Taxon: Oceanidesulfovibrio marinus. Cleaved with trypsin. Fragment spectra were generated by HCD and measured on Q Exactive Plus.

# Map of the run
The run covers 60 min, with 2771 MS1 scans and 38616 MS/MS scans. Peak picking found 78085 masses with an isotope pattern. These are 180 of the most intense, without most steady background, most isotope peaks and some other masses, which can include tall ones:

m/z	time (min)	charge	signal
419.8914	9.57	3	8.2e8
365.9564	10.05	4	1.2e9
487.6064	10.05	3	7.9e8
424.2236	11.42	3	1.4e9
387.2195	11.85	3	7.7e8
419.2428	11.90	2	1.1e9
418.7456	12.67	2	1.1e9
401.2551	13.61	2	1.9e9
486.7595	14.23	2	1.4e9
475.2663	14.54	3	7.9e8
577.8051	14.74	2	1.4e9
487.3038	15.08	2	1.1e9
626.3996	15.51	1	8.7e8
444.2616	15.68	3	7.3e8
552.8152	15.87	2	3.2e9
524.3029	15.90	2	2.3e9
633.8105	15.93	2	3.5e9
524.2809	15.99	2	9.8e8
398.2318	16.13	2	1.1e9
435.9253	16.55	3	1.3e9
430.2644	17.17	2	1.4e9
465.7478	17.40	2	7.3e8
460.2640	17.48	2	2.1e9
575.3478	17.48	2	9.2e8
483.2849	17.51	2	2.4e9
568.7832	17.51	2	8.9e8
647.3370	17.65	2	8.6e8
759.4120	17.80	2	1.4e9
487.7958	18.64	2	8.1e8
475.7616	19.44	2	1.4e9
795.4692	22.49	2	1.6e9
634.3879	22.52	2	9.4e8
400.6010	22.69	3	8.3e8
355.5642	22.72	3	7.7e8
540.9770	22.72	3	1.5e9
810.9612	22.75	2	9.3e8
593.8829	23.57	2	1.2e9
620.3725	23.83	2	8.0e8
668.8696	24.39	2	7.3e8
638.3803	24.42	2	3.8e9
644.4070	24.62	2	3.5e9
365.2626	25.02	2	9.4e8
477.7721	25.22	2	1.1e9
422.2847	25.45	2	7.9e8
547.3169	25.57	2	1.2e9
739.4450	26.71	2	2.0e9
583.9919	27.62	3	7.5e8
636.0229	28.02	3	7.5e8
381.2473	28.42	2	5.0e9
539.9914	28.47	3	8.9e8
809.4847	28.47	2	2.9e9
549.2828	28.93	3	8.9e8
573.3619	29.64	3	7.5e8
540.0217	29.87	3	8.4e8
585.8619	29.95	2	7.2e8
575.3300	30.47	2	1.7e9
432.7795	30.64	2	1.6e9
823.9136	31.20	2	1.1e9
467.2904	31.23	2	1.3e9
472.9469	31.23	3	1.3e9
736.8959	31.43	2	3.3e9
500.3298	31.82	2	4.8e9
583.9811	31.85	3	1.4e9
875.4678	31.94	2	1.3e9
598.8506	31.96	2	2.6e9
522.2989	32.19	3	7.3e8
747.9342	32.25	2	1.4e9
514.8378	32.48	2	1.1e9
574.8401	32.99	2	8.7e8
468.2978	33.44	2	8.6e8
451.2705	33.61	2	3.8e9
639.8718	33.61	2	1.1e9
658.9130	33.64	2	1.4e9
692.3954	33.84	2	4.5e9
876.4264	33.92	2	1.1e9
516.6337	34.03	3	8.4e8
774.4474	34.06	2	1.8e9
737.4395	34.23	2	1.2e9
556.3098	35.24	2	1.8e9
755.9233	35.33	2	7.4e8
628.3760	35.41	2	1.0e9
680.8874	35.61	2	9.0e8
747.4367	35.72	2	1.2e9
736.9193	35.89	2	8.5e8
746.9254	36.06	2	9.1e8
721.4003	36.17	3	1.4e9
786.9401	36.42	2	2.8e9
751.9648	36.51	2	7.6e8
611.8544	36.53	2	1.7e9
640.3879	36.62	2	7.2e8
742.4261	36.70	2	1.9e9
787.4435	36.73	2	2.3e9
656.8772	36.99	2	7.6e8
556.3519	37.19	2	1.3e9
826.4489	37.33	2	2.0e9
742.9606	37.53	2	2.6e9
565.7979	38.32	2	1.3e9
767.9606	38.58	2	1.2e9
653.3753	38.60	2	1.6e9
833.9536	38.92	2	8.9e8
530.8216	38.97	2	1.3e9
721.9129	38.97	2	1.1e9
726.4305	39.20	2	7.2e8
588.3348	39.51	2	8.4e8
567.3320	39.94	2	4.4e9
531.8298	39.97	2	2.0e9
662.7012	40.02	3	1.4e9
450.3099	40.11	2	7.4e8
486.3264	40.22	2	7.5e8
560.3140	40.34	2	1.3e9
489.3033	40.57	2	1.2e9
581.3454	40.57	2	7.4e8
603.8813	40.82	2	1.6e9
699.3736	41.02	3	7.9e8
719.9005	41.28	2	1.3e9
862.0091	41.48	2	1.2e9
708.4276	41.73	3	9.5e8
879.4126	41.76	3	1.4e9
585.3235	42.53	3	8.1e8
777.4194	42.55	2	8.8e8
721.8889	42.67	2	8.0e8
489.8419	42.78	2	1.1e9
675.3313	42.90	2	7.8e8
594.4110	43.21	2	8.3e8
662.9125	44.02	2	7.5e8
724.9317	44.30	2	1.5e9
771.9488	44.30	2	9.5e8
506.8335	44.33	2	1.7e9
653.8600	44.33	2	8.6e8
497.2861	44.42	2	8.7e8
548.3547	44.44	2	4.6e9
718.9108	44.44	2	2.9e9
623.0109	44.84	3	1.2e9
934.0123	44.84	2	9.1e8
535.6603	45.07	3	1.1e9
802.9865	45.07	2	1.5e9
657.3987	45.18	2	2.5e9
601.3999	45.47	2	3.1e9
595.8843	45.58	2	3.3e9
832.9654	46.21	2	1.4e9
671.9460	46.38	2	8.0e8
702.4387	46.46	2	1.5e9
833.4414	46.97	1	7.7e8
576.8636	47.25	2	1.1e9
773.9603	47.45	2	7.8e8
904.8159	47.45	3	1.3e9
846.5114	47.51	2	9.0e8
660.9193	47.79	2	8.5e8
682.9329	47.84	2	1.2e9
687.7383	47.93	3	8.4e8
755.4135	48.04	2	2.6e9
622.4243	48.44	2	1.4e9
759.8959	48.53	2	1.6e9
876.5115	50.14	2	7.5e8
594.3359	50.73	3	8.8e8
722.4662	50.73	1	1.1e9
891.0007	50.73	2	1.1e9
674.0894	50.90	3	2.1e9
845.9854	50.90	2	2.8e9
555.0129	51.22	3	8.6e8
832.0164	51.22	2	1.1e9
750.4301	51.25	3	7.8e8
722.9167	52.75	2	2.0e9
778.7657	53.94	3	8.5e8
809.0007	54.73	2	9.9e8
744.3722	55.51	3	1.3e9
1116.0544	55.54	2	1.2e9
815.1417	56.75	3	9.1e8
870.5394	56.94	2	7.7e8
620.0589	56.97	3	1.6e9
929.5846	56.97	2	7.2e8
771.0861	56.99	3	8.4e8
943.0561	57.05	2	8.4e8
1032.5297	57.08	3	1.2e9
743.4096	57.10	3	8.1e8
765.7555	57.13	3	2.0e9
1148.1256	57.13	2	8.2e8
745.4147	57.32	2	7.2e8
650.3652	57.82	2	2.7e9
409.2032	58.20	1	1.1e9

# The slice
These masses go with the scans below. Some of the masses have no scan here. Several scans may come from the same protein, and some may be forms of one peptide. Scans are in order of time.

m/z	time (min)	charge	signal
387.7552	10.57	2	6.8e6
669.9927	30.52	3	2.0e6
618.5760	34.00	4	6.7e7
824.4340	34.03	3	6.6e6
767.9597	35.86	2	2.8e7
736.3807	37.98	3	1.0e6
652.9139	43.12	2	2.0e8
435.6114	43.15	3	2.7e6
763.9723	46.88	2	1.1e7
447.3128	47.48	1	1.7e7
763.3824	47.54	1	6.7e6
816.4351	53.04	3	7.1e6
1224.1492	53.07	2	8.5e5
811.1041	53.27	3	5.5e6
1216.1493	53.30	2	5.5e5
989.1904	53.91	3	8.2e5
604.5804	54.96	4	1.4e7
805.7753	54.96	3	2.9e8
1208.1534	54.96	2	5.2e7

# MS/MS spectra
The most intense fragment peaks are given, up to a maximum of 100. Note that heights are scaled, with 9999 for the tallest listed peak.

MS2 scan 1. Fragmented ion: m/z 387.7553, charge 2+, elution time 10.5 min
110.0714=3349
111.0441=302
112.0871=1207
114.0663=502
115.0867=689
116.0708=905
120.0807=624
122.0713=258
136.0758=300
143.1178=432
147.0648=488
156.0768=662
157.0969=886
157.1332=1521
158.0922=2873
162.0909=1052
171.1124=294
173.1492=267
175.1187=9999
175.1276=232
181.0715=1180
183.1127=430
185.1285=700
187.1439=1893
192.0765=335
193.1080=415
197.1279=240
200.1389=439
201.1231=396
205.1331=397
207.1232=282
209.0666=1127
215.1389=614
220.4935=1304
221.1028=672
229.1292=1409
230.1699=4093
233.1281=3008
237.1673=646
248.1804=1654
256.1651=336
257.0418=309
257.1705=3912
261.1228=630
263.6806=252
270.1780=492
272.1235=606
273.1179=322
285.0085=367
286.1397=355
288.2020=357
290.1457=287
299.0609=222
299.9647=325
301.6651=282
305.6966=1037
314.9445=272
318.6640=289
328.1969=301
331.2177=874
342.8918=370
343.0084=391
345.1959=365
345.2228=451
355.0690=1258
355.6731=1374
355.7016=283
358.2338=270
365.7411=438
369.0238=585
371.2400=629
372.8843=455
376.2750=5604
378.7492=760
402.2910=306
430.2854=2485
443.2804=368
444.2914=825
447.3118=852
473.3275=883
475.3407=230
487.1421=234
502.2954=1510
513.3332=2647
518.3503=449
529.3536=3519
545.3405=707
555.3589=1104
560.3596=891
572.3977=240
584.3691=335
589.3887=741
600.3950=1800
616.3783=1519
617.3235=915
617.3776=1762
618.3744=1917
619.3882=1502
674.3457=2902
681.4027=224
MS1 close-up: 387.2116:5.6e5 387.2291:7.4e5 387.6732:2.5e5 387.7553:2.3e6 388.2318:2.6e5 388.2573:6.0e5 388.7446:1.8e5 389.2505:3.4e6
Likeliest peptide: no reliable match

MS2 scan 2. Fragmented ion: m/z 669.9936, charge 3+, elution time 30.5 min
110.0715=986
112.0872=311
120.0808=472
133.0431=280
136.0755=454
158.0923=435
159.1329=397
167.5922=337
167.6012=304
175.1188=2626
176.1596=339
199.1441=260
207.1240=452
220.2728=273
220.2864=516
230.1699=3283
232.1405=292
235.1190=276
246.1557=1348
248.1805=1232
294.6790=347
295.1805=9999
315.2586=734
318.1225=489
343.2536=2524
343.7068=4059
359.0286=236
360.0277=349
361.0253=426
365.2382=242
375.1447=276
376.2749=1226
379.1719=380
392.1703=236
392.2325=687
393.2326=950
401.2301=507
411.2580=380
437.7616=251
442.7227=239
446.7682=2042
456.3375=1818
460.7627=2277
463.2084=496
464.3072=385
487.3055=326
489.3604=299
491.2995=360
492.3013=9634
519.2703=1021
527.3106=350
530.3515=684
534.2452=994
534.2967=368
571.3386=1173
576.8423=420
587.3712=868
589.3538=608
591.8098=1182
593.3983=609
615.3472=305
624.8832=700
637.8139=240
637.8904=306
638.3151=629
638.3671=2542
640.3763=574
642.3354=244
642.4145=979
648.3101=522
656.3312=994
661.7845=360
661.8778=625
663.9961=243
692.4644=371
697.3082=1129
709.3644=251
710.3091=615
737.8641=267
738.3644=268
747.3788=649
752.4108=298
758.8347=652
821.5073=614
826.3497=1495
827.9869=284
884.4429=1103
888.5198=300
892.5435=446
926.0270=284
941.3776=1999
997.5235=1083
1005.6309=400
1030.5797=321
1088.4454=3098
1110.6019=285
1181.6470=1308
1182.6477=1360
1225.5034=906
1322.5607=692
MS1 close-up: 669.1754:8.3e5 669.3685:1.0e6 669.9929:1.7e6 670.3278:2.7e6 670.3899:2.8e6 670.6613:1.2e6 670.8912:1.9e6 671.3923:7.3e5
Likeliest peptide: (tmt)-YVPPPHFDEYAAC(cam)GR
Estimated probability: 0.99
From: Lipoyl synthase (lipA, A0ABX6NMN0)
Annotation: 175.1188 is y1; 232.1405 is y2; 392.1703 is y3; 463.2084 is y4; 534.2452 is y5; 697.3082 is y6; 826.3497 is y7; 941.3776 is y8; 1088.4454 is y9; 1225.5034 is y10; 1322.5607 is y11; 661.7845 is y11++; 710.3091 is y12++; 758.8347 is y13++; 393.2326 is b1; 492.3013 is b2; 589.3538 is b3; 460.7627 is b6++; 534.2967 is b7++; 591.8098 is b8++; 656.3312 is b9++; 737.8641 is b10++; 158.0923 is y1-NH3; 375.1447 is y3-NH3; 571.3386 is b3-H2O; 365.2382 is a1; 464.3072 is a2; 110.0715 is imm(H); 112.0872 is imm(R-NH3); 120.0808 is imm(F); 133.0431 is imm(C(cam)); 136.0755 is imm(Y); 230.1699 is tag ion; 738.3644 is b10++ 13C
Likely co-fragmented peptide: (tmt)-LLHVEAIC(cam)R, 2+, precursor 670.39. Ions: 456.3375 is b2; 519.2703 is y4; 593.3983 is b3; 648.3101 is y5; 692.4644 is b4; 747.3788 is y6; 821.5073 is b5; 884.4429 is y7; 892.5435 is b6; 997.5235 is y8; 1005.6309 is b7

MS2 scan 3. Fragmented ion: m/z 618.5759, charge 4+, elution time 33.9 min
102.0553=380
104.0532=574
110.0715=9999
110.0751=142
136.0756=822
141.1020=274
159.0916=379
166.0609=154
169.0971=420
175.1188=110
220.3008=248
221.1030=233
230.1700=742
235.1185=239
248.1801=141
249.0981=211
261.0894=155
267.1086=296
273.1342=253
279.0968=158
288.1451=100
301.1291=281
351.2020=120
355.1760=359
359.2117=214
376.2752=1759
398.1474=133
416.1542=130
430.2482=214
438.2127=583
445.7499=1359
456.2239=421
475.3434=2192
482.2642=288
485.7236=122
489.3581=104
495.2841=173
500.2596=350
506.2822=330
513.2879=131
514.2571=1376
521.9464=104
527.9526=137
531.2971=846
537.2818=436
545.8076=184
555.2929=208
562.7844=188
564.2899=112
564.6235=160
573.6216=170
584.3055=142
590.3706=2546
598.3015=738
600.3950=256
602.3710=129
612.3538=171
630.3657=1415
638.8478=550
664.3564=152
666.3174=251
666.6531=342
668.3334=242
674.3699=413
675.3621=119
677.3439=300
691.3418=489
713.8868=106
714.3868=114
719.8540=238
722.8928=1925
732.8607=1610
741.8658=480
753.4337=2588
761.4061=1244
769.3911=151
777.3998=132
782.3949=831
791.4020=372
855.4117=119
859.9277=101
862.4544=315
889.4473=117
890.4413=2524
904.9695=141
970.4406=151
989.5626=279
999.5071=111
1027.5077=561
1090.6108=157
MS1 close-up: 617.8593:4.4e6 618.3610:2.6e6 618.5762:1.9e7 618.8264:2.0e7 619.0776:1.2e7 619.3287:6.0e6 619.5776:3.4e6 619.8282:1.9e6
Likeliest peptide: (tmt)-EATVMEHPAWTVHYDVK(tmt)
Estimated probability: 0.99
From: DUF4198 domain-containing protein (DQK91_11590, A0A6P1ZI31)
Annotation: 376.2752 is y1; 475.3434 is y2; 590.3706 is y3; 753.4337 is y4; 445.7499 is y5++; 989.5626 is y6; 495.2841 is y6++; 1090.6108 is y7; 545.8076 is y7++; 638.8478 is y8++; 674.3699 is y9++; 722.8928 is y10++; 482.2642 is y10+++; 527.9526 is y11+++; 359.2117 is b1; 430.2482 is b2; 531.2971 is b3; 630.3657 is b4; 761.4061 is b5; 890.4413 is b6; 1027.5077 is b7; 514.2571 is b7++; 562.7844 is b8++; 598.3015 is b9++; 691.3418 is b10++; 741.8658 is b11++; 791.4020 is b12++; 859.9277 is b13++; 573.6216 is b13+++; 666.3174 is b15+++; 713.8868 is y10-H2O++; 513.2879 is b3-H2O; 612.3538 is b4-H2O; 732.8607 is b11-H2O++; 782.3949 is b12-H2O++; 602.3710 is a4; 862.4544 is a6; 999.5071 is a7; 141.1020 is int PA-CO; 169.0971 is int PA; 235.1185 is int HP; 249.0981 is int EH-H2O; 261.0894 is int ME; 267.1086 is int EH; 273.1342 is int HY-CO; 279.0968 is int YD; 301.1291 is int HY; 355.1760 is int PAW; 398.1474 is int MEH; 416.1542 is int HYD; 456.2239 is int PAWT; 555.2929 is int PAWTV; 102.0553 is imm(E); 104.0532 is imm(M); 110.0715 is imm(H); 136.0756 is imm(Y); 159.0916 is imm(W); 230.1700 is tag ion; 666.6531 is b15+++ 13C; 714.3868 is y10-H2O++ 13C

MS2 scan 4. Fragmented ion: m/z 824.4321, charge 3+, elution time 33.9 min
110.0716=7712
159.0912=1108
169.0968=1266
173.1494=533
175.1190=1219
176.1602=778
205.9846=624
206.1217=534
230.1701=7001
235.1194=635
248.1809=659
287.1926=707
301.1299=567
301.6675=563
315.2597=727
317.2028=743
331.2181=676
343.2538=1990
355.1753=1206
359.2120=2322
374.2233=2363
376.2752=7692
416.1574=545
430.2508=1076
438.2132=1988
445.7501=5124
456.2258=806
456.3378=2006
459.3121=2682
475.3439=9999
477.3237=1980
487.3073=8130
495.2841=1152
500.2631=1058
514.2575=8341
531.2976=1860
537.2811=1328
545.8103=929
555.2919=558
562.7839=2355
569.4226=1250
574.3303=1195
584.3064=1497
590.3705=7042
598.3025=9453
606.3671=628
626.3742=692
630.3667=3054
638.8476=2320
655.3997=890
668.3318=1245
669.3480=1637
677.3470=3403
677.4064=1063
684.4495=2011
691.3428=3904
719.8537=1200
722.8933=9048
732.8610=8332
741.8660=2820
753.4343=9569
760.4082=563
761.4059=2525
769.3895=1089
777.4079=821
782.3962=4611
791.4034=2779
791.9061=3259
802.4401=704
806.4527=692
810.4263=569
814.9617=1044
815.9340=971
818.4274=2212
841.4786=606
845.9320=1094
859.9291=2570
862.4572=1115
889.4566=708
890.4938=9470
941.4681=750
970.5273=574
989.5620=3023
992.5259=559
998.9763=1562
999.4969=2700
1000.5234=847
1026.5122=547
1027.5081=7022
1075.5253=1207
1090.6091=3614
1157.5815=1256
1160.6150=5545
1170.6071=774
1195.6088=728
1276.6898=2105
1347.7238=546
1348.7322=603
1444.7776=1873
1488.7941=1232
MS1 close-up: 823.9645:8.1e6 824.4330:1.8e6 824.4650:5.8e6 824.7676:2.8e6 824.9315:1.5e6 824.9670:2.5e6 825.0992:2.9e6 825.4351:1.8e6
Same neutral mass as scan 3, at another charge and at about the same time. The peaks in common include that scan's y4, y5++, y6, y6++, y7, y7++, y8++ and y10++.
Likeliest peptide: (tmt)-EATVMEHPAWTVHYDVK(tmt)
Estimated probability: 0.99
From: DUF4198 domain-containing protein (DQK91_11590, A0A6P1ZI31)
Annotation: 376.2752 is y1; 475.3439 is y2; 590.3705 is y3; 753.4343 is y4; 890.4938 is y5; 445.7501 is y5++; 989.5620 is y6; 495.2841 is y6++; 1090.6091 is y7; 545.8103 is y7++; 1276.6898 is y8; 638.8476 is y8++; 1347.7238 is y9; 1444.7776 is y10; 722.8933 is y10++; 359.2120 is b1; 430.2508 is b2; 531.2976 is b3; 630.3667 is b4; 761.4059 is b5; 1027.5081 is b7; 514.2575 is b7++; 562.7839 is b8++; 1195.6088 is b9; 598.3025 is b9++; 691.3428 is b10++; 741.8660 is b11++; 791.4034 is b12++; 859.9291 is b13++; 941.4681 is b14++; 998.9763 is b15++; 732.8610 is b11-H2O++; 782.3962 is b12-H2O++; 331.2181 is a1; 818.4274 is p-H2O+++; 169.0968 is int PA; 235.1194 is int HP; 301.1299 is int HY; 355.1753 is int PAW; 416.1574 is int HYD; 456.2258 is int PAWT; 555.2919 is int PAWTV; 110.0716 is imm(H); 159.0912 is imm(W); 230.1701 is tag ion; 791.9061 is b12++ 13C; 1348.7322 is y9 13C
Likely co-fragmented peptide: (tmt)-GSIPAWEAETK(tmt), 2+, precursor 823.96. Ions: 374.2233 is b2; 477.3237 is y2; 487.3073 is b3; 606.3671 is y3; 655.3997 is b5; 677.4064 is y4; 841.4786 is b6; 992.5259 is y6; 1160.6150 is y8; 1170.6071 is b9

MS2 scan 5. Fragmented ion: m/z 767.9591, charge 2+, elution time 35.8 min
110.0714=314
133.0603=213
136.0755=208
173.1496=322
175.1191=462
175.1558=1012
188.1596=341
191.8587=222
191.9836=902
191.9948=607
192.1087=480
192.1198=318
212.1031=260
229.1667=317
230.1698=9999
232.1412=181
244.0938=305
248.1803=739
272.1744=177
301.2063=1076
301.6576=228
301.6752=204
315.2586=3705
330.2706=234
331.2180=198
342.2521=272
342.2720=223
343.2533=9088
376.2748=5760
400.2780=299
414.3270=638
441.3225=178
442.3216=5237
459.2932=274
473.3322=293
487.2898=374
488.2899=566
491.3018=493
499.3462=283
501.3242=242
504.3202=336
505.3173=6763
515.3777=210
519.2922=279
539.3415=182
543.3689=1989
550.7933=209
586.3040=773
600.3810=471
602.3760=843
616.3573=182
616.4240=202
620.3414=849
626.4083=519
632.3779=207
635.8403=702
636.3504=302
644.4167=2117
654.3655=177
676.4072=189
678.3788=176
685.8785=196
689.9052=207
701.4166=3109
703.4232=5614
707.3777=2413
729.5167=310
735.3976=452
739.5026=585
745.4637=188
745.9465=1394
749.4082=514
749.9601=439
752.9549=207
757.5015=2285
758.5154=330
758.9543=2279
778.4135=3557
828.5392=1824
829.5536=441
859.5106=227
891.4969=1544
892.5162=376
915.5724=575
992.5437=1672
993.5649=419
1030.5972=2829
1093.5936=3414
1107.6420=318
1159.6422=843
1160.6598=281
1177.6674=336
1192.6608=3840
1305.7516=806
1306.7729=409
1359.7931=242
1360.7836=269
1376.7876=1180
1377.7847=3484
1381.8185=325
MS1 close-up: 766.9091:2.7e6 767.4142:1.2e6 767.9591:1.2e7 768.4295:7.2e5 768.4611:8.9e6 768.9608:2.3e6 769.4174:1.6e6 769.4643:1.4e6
Likeliest peptide: (tmt)-IVTTLASDEK(tmt)
Estimated probability: 0.99
From: Tripartite tricarboxylate transporter substrate binding protein (DQK91_05190, A0A6P1ZKE3)
Annotation: 376.2748 is y1; 505.3173 is y2; 620.3414 is y3; 707.3777 is y4; 778.4135 is y5; 891.4969 is y6; 992.5437 is y7; 1093.5936 is y8; 1192.6608 is y9; 343.2533 is b1; 442.3216 is b2; 543.3689 is b3; 644.4167 is b4; 757.5015 is b5; 828.5392 is b6; 915.5724 is b7; 1030.5972 is b8; 1159.6422 is b9; 488.2899 is y2-NH3; 626.4083 is b4-H2O; 315.2586 is a1; 414.3270 is a2; 515.3777 is a3; 616.4240 is a4; 758.9543 is p-H2O++; 230.1698 is tag ion

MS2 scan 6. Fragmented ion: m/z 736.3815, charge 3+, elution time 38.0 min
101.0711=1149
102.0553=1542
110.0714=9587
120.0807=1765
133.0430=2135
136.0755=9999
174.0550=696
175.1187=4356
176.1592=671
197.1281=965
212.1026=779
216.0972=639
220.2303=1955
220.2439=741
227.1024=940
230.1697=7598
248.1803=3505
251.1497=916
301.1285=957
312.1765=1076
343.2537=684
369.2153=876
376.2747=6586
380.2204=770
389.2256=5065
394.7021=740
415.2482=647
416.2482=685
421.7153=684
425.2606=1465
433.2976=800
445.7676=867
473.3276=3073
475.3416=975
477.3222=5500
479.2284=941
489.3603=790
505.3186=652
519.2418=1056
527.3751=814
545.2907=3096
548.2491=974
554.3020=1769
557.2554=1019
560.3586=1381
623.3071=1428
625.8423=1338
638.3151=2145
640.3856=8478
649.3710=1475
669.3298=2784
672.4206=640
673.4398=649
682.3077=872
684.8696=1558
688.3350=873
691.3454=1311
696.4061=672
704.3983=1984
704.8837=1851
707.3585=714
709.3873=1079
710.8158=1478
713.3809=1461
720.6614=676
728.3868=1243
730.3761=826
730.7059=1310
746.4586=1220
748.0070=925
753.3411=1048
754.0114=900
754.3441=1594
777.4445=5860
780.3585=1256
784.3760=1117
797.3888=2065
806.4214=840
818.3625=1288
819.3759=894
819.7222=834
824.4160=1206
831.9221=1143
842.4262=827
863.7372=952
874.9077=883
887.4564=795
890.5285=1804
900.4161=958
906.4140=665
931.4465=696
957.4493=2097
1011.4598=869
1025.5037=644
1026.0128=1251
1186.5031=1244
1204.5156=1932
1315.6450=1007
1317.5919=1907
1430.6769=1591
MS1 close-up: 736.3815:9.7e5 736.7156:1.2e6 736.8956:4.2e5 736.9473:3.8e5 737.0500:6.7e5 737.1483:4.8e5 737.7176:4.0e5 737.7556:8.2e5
Likeliest peptide: (tmt)-WEPAEDC(cam)SIIHYTK(tmt)
Estimated probability: 0.99
From: DUF4198 domain-containing protein (DQK91_11590, A0A6P1ZI31)
Annotation: 376.2747 is y1; 477.3222 is y2; 640.3856 is y3; 777.4445 is y4; 389.2256 is y4++; 890.5285 is y5; 445.7676 is y5++; 625.8423 is y8++; 831.9221 is y12++; 416.2482 is b1; 545.2907 is b2; 713.3809 is b4; 842.4262 is b5; 957.4493 is b6; 1204.5156 is b8; 1317.5919 is b9; 1430.6769 is b10; 784.3760 is b11++; 380.2204 is y4-H2O++; 824.4160 is b5-H2O; 1186.5031 is b8-H2O; 730.3761 is p-H2O+++; 730.7059 is p-NH3+++; 227.1024 is int EP; 251.1497 is int IH; 301.1285 is int HY; 102.0553 is imm(E); 110.0714 is imm(H); 133.0430 is imm(C(cam)); 136.0755 is imm(Y); 230.1697 is tag ion

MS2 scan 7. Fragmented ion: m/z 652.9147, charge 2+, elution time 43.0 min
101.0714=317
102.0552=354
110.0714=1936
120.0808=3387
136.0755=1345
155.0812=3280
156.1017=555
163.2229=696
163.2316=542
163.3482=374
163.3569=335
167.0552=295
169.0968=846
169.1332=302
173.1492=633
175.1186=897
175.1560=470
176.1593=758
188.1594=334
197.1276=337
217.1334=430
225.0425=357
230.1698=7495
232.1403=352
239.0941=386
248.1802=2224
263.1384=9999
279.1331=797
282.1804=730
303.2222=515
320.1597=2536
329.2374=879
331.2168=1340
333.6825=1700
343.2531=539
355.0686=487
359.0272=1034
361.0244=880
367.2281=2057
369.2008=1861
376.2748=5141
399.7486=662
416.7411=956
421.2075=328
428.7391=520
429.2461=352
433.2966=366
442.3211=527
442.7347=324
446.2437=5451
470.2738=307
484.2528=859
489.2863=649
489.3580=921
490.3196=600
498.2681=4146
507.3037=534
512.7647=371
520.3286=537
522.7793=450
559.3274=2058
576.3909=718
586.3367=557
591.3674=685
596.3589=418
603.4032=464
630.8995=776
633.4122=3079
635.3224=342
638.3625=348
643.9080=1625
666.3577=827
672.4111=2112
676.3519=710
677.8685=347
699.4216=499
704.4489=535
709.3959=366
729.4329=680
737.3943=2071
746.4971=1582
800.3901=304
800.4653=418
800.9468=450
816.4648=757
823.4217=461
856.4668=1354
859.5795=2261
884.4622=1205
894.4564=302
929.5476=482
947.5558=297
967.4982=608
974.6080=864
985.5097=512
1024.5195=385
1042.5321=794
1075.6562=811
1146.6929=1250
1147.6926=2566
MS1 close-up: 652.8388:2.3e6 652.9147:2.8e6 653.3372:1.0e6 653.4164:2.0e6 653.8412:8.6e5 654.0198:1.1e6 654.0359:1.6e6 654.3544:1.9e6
Likeliest peptide: (tmt)-TDLLGSLK(tmt)
Estimated probability: 0.99
From: DUF4198 domain-containing protein (DQK91_11590, A0A6P1ZI31)
Annotation: 376.2748 is y1; 489.3580 is y2; 576.3909 is y3; 633.4122 is y4; 746.4971 is y5; 859.5795 is y6; 974.6080 is y7; 331.2168 is b1; 446.2437 is b2; 559.3274 is b3; 672.4111 is b4; 729.4329 is b5; 816.4648 is b6; 929.5476 is b7; 303.2222 is a1; 643.9080 is p-H2O++; 230.1698 is tag ion

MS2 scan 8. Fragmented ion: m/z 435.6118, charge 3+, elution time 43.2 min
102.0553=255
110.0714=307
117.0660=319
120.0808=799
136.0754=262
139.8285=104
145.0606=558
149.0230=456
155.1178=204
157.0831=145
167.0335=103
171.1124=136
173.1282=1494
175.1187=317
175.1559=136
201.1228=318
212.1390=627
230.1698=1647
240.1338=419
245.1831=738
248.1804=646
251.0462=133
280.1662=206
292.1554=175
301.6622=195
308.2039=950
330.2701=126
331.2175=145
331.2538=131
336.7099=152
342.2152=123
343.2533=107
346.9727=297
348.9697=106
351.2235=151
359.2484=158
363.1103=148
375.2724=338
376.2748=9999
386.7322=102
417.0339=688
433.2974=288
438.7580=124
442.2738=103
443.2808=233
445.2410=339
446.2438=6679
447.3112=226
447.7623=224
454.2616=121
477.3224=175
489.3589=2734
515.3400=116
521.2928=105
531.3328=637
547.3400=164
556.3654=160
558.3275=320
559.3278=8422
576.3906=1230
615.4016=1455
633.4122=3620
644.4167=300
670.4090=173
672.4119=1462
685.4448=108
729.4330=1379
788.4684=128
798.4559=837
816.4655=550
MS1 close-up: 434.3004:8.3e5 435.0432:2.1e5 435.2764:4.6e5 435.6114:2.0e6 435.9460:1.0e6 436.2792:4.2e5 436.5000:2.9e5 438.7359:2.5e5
Same neutral mass as scan 7, in a different charge state and at about the same time. Recurring here: scan 7's b3, b4, b5, b6, y1, y2, y3 and y4.
Likeliest peptide: (tmt)-TDLLGSLK(tmt)
Estimated probability: 0.99
From: DUF4198 domain-containing protein (DQK91_11590, A0A6P1ZI31)
Annotation: 376.2748 is y1; 489.3589 is y2; 245.1831 is y2++; 576.3906 is y3; 633.4122 is y4; 331.2175 is b1; 446.2438 is b2; 559.3278 is b3; 672.4119 is b4; 729.4330 is b5; 816.4655 is b6; 359.2484 is y1-NH3; 615.4016 is y4-H2O; 308.2039 is y4-H2O++; 798.4559 is b6-H2O; 531.3328 is a3; 644.4167 is a4; 788.4684 is a6; 117.0660 is int GS-CO; 145.0606 is int GS; 171.1124 is int LG; 173.1282 is int SL-CO; 201.1228 is int SL; 230.1698 is tag ion

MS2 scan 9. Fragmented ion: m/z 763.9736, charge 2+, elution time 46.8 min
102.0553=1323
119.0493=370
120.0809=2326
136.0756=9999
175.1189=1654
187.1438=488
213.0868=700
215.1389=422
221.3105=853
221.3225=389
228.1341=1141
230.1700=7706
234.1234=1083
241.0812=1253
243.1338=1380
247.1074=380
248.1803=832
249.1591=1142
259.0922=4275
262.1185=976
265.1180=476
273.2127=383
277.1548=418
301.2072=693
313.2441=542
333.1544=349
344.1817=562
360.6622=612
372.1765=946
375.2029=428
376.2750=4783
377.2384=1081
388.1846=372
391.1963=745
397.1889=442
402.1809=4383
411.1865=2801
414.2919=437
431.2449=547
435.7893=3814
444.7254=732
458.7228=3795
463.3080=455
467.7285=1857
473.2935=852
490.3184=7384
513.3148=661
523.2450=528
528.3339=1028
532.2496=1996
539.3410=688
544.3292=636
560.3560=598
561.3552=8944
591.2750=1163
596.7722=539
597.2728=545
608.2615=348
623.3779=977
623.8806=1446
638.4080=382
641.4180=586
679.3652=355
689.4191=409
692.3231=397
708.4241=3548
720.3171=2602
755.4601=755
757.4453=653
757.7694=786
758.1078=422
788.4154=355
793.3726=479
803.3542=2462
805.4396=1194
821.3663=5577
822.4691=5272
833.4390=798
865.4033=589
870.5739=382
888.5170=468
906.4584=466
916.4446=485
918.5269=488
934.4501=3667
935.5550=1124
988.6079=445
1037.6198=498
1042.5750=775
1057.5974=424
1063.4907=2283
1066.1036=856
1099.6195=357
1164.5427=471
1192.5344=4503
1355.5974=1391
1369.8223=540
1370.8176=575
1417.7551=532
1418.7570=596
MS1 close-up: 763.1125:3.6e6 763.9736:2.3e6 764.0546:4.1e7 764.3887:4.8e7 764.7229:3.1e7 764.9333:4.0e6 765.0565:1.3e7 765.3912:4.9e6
Likeliest peptide: (tmt)-FIAQSLVYK(tmt)
Estimated probability: 0.99
From: Tripartite tricarboxylate transporter substrate binding protein (DQK91_05190, A0A6P1ZKE3)
Annotation: 376.2750 is y1; 539.3410 is y2; 638.4080 is y3; 1037.6198 is y7; 377.2384 is b1; 490.3184 is b2; 561.3552 is b3; 689.4191 is b4; 988.6079 is b7; 755.4601 is p-NH3++; 120.0809 is imm(F); 136.0756 is imm(Y); 230.1700 is tag ion

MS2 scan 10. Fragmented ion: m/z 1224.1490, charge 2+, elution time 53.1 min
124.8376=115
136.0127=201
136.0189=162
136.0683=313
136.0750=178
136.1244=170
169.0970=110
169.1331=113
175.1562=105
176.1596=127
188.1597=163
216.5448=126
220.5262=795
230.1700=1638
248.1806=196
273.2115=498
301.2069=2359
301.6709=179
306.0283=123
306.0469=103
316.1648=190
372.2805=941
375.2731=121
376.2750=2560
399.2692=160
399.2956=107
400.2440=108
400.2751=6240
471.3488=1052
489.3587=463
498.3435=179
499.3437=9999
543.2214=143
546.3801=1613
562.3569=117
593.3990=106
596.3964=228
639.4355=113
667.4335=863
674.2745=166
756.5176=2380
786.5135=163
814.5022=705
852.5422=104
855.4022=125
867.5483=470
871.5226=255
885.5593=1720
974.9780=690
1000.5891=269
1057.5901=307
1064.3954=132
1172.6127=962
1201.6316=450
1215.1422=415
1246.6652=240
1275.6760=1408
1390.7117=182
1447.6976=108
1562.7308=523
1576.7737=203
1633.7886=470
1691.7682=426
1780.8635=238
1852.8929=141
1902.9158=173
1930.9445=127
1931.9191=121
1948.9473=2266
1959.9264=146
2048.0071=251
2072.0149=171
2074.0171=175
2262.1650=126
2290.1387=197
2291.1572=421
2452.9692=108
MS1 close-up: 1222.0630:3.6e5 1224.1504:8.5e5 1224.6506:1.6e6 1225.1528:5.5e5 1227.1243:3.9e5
Likeliest peptide: (tmt)-AVVPAFGGEDGW(diox)DEPLGLK(tmt)
Estimated probability: 0.90
From: DUF4198 domain-containing protein (DQK91_11590, A0A6P1ZI31)
Annotation: 376.2750 is y1; 489.3587 is y2; 546.3801 is y3; 756.5176 is y5; 885.5593 is y6; 1000.5891 is y7; 1275.6760 is y9; 1390.7117 is y10; 1576.7737 is y12; 1633.7886 is y13; 1780.8635 is y14; 1948.9473 is y16; 974.9780 is y16++; 2048.0071 is y17; 301.2069 is b1; 400.2751 is b2; 499.3437 is b3; 596.3964 is b4; 667.4335 is b5; 814.5022 is b6; 871.5226 is b7; 1057.5901 is b9; 1172.6127 is b10; 1447.6976 is b12; 1562.7308 is b13; 1691.7682 is b14; 2072.0149 is b18; 867.5483 is y6-H2O; 1201.6316 is y8-NH3; 1930.9445 is y16-H2O; 1931.9191 is y16-NH3; 273.2115 is a1; 372.2805 is a2; 471.3488 is a3; 639.4355 is a5; 1215.1422 is p-H2O++; 169.0970 is int PA; 316.1648 is int PAF; 230.1700 is tag ion

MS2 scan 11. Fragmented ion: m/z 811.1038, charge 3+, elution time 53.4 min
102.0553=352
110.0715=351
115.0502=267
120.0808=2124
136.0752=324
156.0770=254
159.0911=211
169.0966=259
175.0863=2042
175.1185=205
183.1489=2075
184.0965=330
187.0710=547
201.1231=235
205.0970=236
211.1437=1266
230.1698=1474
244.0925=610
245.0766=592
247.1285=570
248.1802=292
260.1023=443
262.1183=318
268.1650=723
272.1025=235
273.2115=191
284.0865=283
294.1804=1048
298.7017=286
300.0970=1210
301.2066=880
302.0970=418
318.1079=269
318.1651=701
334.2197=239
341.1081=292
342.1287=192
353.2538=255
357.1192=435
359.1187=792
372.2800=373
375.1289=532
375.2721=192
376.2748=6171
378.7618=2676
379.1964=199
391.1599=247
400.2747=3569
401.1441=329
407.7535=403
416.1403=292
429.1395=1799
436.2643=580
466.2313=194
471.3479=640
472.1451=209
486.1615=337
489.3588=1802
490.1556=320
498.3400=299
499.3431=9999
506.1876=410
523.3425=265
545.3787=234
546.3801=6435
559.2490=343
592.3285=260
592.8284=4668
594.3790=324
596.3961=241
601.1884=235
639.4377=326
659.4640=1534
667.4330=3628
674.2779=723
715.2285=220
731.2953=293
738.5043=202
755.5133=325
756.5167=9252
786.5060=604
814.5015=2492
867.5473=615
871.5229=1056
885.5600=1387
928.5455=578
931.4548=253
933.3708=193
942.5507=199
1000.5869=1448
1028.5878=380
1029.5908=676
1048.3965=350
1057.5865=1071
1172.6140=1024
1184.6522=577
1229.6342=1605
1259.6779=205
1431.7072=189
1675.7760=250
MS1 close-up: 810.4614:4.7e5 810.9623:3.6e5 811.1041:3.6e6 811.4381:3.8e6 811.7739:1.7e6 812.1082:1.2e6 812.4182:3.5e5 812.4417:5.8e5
Against scan 10, this peptide measures about 15.99 Da lighter. The peaks in common include that scan's b9, b10, y1, y2, y3, y5, y6 and y7. Shifted by that mass: scan 10's b12 to 1431.7072, b14 to 1675.7760, y9 to 1259.6779.
Likeliest peptide: (tmt)-AVVPAFGGEDGW(ox)DEPLGLK(tmt)
Estimated probability: 0.90
From: DUF4198 domain-containing protein (DQK91_11590, A0A6P1ZI31)
Annotation: 376.2748 is y1; 489.3588 is y2; 546.3801 is y3; 659.4640 is y4; 756.5167 is y5; 378.7618 is y5++; 885.5600 is y6; 1000.5869 is y7; 1259.6779 is y9; 301.2066 is b1; 400.2747 is b2; 499.3431 is b3; 596.3961 is b4; 667.4330 is b5; 814.5015 is b6; 871.5229 is b7; 928.5455 is b8; 1057.5865 is b9; 1172.6140 is b10; 1229.6342 is b11; 1431.7072 is b12; 1675.7760 is b14; 867.5473 is y6-H2O; 1184.6522 is y8-H2O; 592.8284 is y8-H2O++; 273.2115 is a1; 372.2800 is a2; 471.3479 is a3; 639.4377 is a5; 786.5060 is a6; 1029.5908 is a9; 115.0502 is int GG; 169.0966 is int PA; 183.1489 is int PL-CO; 187.0710 is int GE; 205.0970 is int FG; 211.1437 is int PL; 244.0925 is int GGE; 245.0766 is int ED; 260.1023 is int GW(ox); 262.1183 is int FGG; 268.1650 is int VPA; 284.0865 is int GED-H2O; 302.0970 is int GED; 318.1079 is int W(ox)D; 342.1287 is int DEP; 359.1187 is int GGED; 375.1289 is int DGW(ox); 391.1599 is int FGGE; 490.1556 is int DGW(ox)D; 559.2490 is int PAFGGE; 102.0553 is imm(E); 120.0808 is imm(F); 159.0911 is imm(W); 230.1698 is tag ion

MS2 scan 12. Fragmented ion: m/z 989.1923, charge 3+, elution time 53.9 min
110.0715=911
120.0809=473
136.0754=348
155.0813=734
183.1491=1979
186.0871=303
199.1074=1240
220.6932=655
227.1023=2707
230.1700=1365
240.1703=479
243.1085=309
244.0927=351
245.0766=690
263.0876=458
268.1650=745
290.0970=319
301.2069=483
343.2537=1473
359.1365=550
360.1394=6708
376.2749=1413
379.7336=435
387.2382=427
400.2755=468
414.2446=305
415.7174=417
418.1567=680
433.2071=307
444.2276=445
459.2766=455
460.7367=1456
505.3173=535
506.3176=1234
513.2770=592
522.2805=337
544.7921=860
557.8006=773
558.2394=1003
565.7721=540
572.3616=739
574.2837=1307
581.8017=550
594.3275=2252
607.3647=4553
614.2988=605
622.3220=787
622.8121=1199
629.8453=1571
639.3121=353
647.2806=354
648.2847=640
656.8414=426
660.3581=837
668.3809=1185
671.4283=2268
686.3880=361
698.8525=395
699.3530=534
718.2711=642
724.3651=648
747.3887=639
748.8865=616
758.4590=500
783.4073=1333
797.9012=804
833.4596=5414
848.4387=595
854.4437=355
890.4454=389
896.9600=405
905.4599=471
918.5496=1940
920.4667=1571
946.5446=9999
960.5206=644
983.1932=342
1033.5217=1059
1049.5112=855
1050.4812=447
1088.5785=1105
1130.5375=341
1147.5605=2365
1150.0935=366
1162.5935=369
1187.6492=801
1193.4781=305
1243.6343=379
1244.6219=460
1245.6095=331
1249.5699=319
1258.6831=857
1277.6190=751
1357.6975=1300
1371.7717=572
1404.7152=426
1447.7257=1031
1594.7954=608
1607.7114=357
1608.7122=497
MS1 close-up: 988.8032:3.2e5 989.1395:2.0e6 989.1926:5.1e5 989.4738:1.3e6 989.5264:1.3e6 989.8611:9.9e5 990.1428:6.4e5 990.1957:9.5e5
Likeliest peptide: (tmt)-AGTLVSSDQVALFGLDLEHDYEK(tmt)
Estimated probability: 0.99
From: Glycosyltransferase (DQK91_00950, A0A6P1ZMK6)
Annotation: 376.2749 is y1; 505.3173 is y2; 668.3809 is y3; 783.4073 is y4; 920.4667 is y5; 460.7367 is y5++; 1049.5112 is y6; 1162.5935 is y7; 581.8017 is y7++; 1277.6190 is y8; 639.3121 is y8++; 1447.7257 is y10; 724.3651 is y10++; 1594.7954 is y11; 797.9012 is y11++; 854.4437 is y12++; 301.2069 is b1; 459.2766 is b3; 572.3616 is b4; 671.4283 is b5; 758.4590 is b6; 960.5206 is b8; 1088.5785 is b9; 1187.6492 is b10; 1258.6831 is b11; 1371.7717 is b12; 983.1932 is p-H2O+++; 290.0970 is int SSD; 418.1567 is int SSDQ; 433.2071 is int FGLD; 110.0715 is imm(H); 120.0809 is imm(F); 136.0754 is imm(Y); 230.1700 is tag ion
Likely co-fragmented peptide: (tmt)-AVMESTGQNPIPGIFGPGTYC(cam)PTPED, 3+, precursor 988.81. Ions: 263.0876 is y2; 360.1394 is y3; 400.2755 is b2; 558.2394 is y5; 660.3581 is b4; 718.2711 is y6; 747.3887 is b5; 848.4387 is b6; 905.4599 is b7; 1033.5217 is b8; 1147.5605 is b9; 1193.4781 is y11; 1357.6975 is b11; 1607.7114 is y15

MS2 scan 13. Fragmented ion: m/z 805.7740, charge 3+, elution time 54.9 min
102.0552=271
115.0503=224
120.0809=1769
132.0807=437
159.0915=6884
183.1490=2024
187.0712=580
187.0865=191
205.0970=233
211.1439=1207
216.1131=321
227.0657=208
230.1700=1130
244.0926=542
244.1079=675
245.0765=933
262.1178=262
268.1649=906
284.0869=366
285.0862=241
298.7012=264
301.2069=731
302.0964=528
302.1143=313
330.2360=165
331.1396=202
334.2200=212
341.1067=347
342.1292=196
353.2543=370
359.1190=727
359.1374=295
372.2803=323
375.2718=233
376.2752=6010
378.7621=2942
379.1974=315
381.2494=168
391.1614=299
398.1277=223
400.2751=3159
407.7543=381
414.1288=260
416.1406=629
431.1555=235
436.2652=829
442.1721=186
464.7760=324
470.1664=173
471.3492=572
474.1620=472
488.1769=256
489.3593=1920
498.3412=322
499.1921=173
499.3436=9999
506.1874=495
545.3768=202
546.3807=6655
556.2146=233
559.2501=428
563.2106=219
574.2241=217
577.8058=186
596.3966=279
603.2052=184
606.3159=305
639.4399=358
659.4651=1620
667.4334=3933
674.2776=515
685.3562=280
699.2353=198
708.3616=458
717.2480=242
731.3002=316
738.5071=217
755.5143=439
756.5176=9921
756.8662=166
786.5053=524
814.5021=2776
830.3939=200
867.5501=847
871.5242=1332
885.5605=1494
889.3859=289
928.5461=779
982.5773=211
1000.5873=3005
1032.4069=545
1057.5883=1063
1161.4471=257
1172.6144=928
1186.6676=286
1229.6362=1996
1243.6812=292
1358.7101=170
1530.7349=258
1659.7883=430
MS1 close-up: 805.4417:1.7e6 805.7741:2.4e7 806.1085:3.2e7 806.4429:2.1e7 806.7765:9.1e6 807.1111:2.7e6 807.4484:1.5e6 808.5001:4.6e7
Compared with scan 11, the neutral mass is about 15.99 Da lighter. The peaks in common include scan 11's y1, y2, y3, y4, y5, y5++, y6 and y7. Moved by the same mass: that scan's b14 to 1659.7883, y9 to 1243.6812.
Likeliest peptide: (tmt)-AVVPAFGGEDGWDEPLGLK(tmt)
Estimated probability: 0.99
From: DUF4198 domain-containing protein (DQK91_11590, A0A6P1ZI31)
Annotation: 376.2752 is y1; 489.3593 is y2; 546.3807 is y3; 659.4651 is y4; 330.2360 is y4++; 756.5176 is y5; 378.7621 is y5++; 885.5605 is y6; 1000.5873 is y7; 1186.6676 is y8; 1243.6812 is y9; 1358.7101 is y10; 301.2069 is b1; 400.2751 is b2; 499.3436 is b3; 596.3966 is b4; 667.4334 is b5; 814.5021 is b6; 871.5242 is b7; 928.5461 is b8; 1057.5883 is b9; 1172.6144 is b10; 1229.6362 is b11; 1530.7349 is b13; 1659.7883 is b14; 867.5501 is y6-H2O; 982.5773 is y7-H2O; 372.2803 is a2; 471.3492 is a3; 639.4399 is a5; 786.5053 is a6; 115.0503 is int GG; 183.1490 is int PL-CO; 187.0712 is int GE; 205.0970 is int FG; 211.1439 is int PL; 216.1131 is int GW-CO; 227.0657 is int ED-H2O; 244.0926 is int GGE; 244.1079 is int GW; 245.0765 is int ED; 262.1178 is int FGG; 268.1649 is int VPA; 284.0869 is int GED-H2O; 302.0964 is int GED; 302.1143 is int WD; 342.1292 is int DEP; 359.1190 is int GGED; 359.1374 is int DGW; 381.2494 is int PLGL; 391.1614 is int FGGE; 431.1555 is int WDE; 474.1620 is int DGWD; 488.1769 is int EDGW; 559.2501 is int PAFGGE; 102.0552 is imm(E); 120.0809 is imm(F); 159.0915 is imm(W); 230.1700 is tag ion

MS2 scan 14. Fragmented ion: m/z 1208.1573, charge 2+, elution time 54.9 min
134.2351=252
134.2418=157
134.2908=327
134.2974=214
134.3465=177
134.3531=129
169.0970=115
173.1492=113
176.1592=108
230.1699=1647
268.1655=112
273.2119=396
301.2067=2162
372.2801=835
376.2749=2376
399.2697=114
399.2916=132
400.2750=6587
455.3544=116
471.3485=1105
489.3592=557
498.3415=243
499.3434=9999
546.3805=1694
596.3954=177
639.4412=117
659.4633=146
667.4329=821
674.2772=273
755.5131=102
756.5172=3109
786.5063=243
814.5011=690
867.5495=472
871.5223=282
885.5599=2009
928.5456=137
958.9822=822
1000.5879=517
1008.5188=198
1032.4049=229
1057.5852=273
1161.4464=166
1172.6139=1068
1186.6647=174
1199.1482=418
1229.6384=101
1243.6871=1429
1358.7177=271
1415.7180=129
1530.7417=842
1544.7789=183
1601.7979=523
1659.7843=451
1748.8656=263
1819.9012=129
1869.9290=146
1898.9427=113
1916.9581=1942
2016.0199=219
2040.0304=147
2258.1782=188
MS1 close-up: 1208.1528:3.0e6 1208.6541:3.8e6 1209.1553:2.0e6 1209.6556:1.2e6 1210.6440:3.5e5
The same neutral mass as scan 13, in a different charge state and at about the same time. The peaks in common include scan 13's y3, y4, y5, y6, y7, y8, y9 and y10.
Likeliest peptide: (tmt)-AVVPAFGGEDGWDEPLGLK(tmt)
Estimated probability: 0.99
From: DUF4198 domain-containing protein (DQK91_11590, A0A6P1ZI31)
Annotation: 376.2749 is y1; 489.3592 is y2; 546.3805 is y3; 659.4633 is y4; 756.5172 is y5; 885.5599 is y6; 1000.5879 is y7; 1186.6647 is y8; 1243.6871 is y9; 1358.7177 is y10; 1544.7789 is y12; 1601.7979 is y13; 1748.8656 is y14; 1819.9012 is y15; 1916.9581 is y16; 958.9822 is y16++; 2016.0199 is y17; 1008.5188 is y17++; 301.2067 is b1; 400.2750 is b2; 499.3434 is b3; 596.3954 is b4; 667.4329 is b5; 814.5011 is b6; 871.5223 is b7; 928.5456 is b8; 1057.5852 is b9; 1172.6139 is b10; 1229.6384 is b11; 1415.7180 is b12; 1530.7417 is b13; 1659.7843 is b14; 1869.9290 is b16; 2040.0304 is b18; 867.5495 is y6-H2O; 1898.9427 is y16-H2O; 273.2119 is a1; 372.2801 is a2; 471.3485 is a3; 639.4412 is a5; 786.5063 is a6; 1199.1482 is p-H2O++; 169.0970 is int PA; 268.1655 is int VPA; 230.1699 is tag ion

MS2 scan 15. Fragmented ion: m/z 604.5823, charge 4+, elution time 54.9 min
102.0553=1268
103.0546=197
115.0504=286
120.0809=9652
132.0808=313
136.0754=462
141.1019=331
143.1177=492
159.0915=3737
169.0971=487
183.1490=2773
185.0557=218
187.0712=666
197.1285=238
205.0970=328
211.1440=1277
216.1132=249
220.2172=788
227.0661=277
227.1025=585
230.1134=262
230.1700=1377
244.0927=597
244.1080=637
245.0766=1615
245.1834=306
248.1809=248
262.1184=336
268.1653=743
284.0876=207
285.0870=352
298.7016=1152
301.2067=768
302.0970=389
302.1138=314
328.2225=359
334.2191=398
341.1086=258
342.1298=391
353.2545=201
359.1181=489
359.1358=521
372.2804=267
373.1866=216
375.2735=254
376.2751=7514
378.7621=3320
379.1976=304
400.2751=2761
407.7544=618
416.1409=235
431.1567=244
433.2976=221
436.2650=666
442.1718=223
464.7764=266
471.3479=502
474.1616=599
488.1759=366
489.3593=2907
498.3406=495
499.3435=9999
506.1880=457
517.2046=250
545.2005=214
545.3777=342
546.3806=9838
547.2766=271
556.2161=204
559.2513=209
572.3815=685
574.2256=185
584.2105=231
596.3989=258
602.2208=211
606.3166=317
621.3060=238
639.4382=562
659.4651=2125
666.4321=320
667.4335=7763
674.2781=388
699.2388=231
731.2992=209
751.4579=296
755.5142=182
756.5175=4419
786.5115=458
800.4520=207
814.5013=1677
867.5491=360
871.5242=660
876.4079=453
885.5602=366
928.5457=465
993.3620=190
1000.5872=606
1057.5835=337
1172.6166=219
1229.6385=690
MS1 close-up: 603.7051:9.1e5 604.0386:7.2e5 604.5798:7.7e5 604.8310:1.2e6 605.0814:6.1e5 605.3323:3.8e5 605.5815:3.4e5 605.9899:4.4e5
The same neutral mass as scan 14, in a different charge state and at about the same time. Recurring here: that scan's b11, y1, y2, y3, y4, y5, y6 and y7.
Likeliest peptide: (tmt)-AVVPAFGGEDGWDEPLGLK(tmt)
Estimated probability: 0.99
From: DUF4198 domain-containing protein (DQK91_11590, A0A6P1ZI31)
Annotation: 376.2751 is y1; 489.3593 is y2; 245.1834 is y2++; 546.3806 is y3; 659.4651 is y4; 756.5175 is y5; 378.7621 is y5++; 885.5602 is y6; 1000.5872 is y7; 301.2067 is b1; 400.2751 is b2; 499.3435 is b3; 596.3989 is b4; 667.4335 is b5; 814.5013 is b6; 871.5242 is b7; 928.5457 is b8; 1057.5835 is b9; 1172.6166 is b10; 1229.6385 is b11; 867.5491 is y6-H2O; 372.2804 is a2; 471.3479 is a3; 639.4382 is a5; 786.5115 is a6; 115.0504 is int GG; 141.1019 is int PA-CO; 169.0971 is int PA; 183.1490 is int PL-CO; 187.0712 is int GE; 197.1285 is int VP; 205.0970 is int FG; 211.1440 is int PL; 216.1132 is int GW-CO; 227.0661 is int ED-H2O; 227.1025 is int EP; 244.0927 is int GGE; 244.1080 is int GW; 245.0766 is int ED; 262.1184 is int FGG; 268.1653 is int VPA; 284.0876 is int GED-H2O; 302.0970 is int GED; 302.1138 is int WD; 342.1298 is int DEP; 359.1181 is int GGED; 359.1358 is int DGW; 373.1866 is int PAFG; 431.1567 is int WDE; 474.1616 is int DGWD; 488.1759 is int EDGW; 559.2513 is int PAFGGE; 102.0553 is imm(E); 120.0809 is imm(F); 159.0915 is imm(W); 230.1700 is tag ion

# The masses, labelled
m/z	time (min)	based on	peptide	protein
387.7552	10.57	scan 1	no label	-
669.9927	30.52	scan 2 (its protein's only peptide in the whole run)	(tmt)-YVPPPHFDEYAAC(cam)GR	lipA (rests on one peptide)
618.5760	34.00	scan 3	(tmt)-EATVMEHPAWTVHYDVK(tmt)	DUF4198 domain-containing protein (A0A6P1ZI31)
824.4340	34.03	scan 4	(tmt)-EATVMEHPAWTVHYDVK(tmt)	DUF4198 domain-containing protein (A0A6P1ZI31)
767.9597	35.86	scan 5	(tmt)-IVTTLASDEK(tmt)	Tripartite tricarboxylate transporter substrate binding protein (A0A6P1ZKE3)
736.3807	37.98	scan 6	(tmt)-WEPAEDC(cam)SIIHYTK(tmt)	DUF4198 domain-containing protein (A0A6P1ZI31)
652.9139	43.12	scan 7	(tmt)-TDLLGSLK(tmt)	DUF4198 domain-containing protein (A0A6P1ZI31)
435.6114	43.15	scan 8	(tmt)-TDLLGSLK(tmt)	DUF4198 domain-containing protein (A0A6P1ZI31)
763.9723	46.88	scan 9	(tmt)-FIAQSLVYK(tmt)	Tripartite tricarboxylate transporter substrate binding protein (A0A6P1ZKE3)
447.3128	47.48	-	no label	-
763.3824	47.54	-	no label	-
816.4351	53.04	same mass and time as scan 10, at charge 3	(tmt)-AVVPAFGGEDGW(diox)DEPLGLK(tmt)	DUF4198 domain-containing protein (A0A6P1ZI31)
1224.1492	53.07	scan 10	(tmt)-AVVPAFGGEDGW(diox)DEPLGLK(tmt)	DUF4198 domain-containing protein (A0A6P1ZI31)
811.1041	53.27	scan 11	(tmt)-AVVPAFGGEDGW(ox)DEPLGLK(tmt)	DUF4198 domain-containing protein (A0A6P1ZI31)
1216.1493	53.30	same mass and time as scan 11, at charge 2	(tmt)-AVVPAFGGEDGW(ox)DEPLGLK(tmt)	DUF4198 domain-containing protein (A0A6P1ZI31)
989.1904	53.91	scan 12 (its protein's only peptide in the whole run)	(tmt)-AGTLVSSDQVALFGLDLEHDYEK(tmt)	Glycosyltransferase (A0A6P1ZMK6) (rests on one peptide)
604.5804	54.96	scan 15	(tmt)-AVVPAFGGEDGWDEPLGLK(tmt)	DUF4198 domain-containing protein (A0A6P1ZI31)
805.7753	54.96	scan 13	(tmt)-AVVPAFGGEDGWDEPLGLK(tmt)	DUF4198 domain-containing protein (A0A6P1ZI31)
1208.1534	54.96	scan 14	(tmt)-AVVPAFGGEDGWDEPLGLK(tmt)	DUF4198 domain-containing protein (A0A6P1ZI31)

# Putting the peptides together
- Scans 3, 4, 6, 7, 8, 10, 11, 13, 14 and 15: 4 peptides of DUF4198 domain-containing protein (DQK91_11590, A0A6P1ZI31). These scans cover residues 73-97 and 112-144 of its 255 residues.
- Scans 5 and 9: 2 peptides of Tripartite tricarboxylate transporter substrate binding protein (DQK91_05190, A0A6P1ZKE3). These scans cover residues 49-58 and 100-108 of its 321 residues.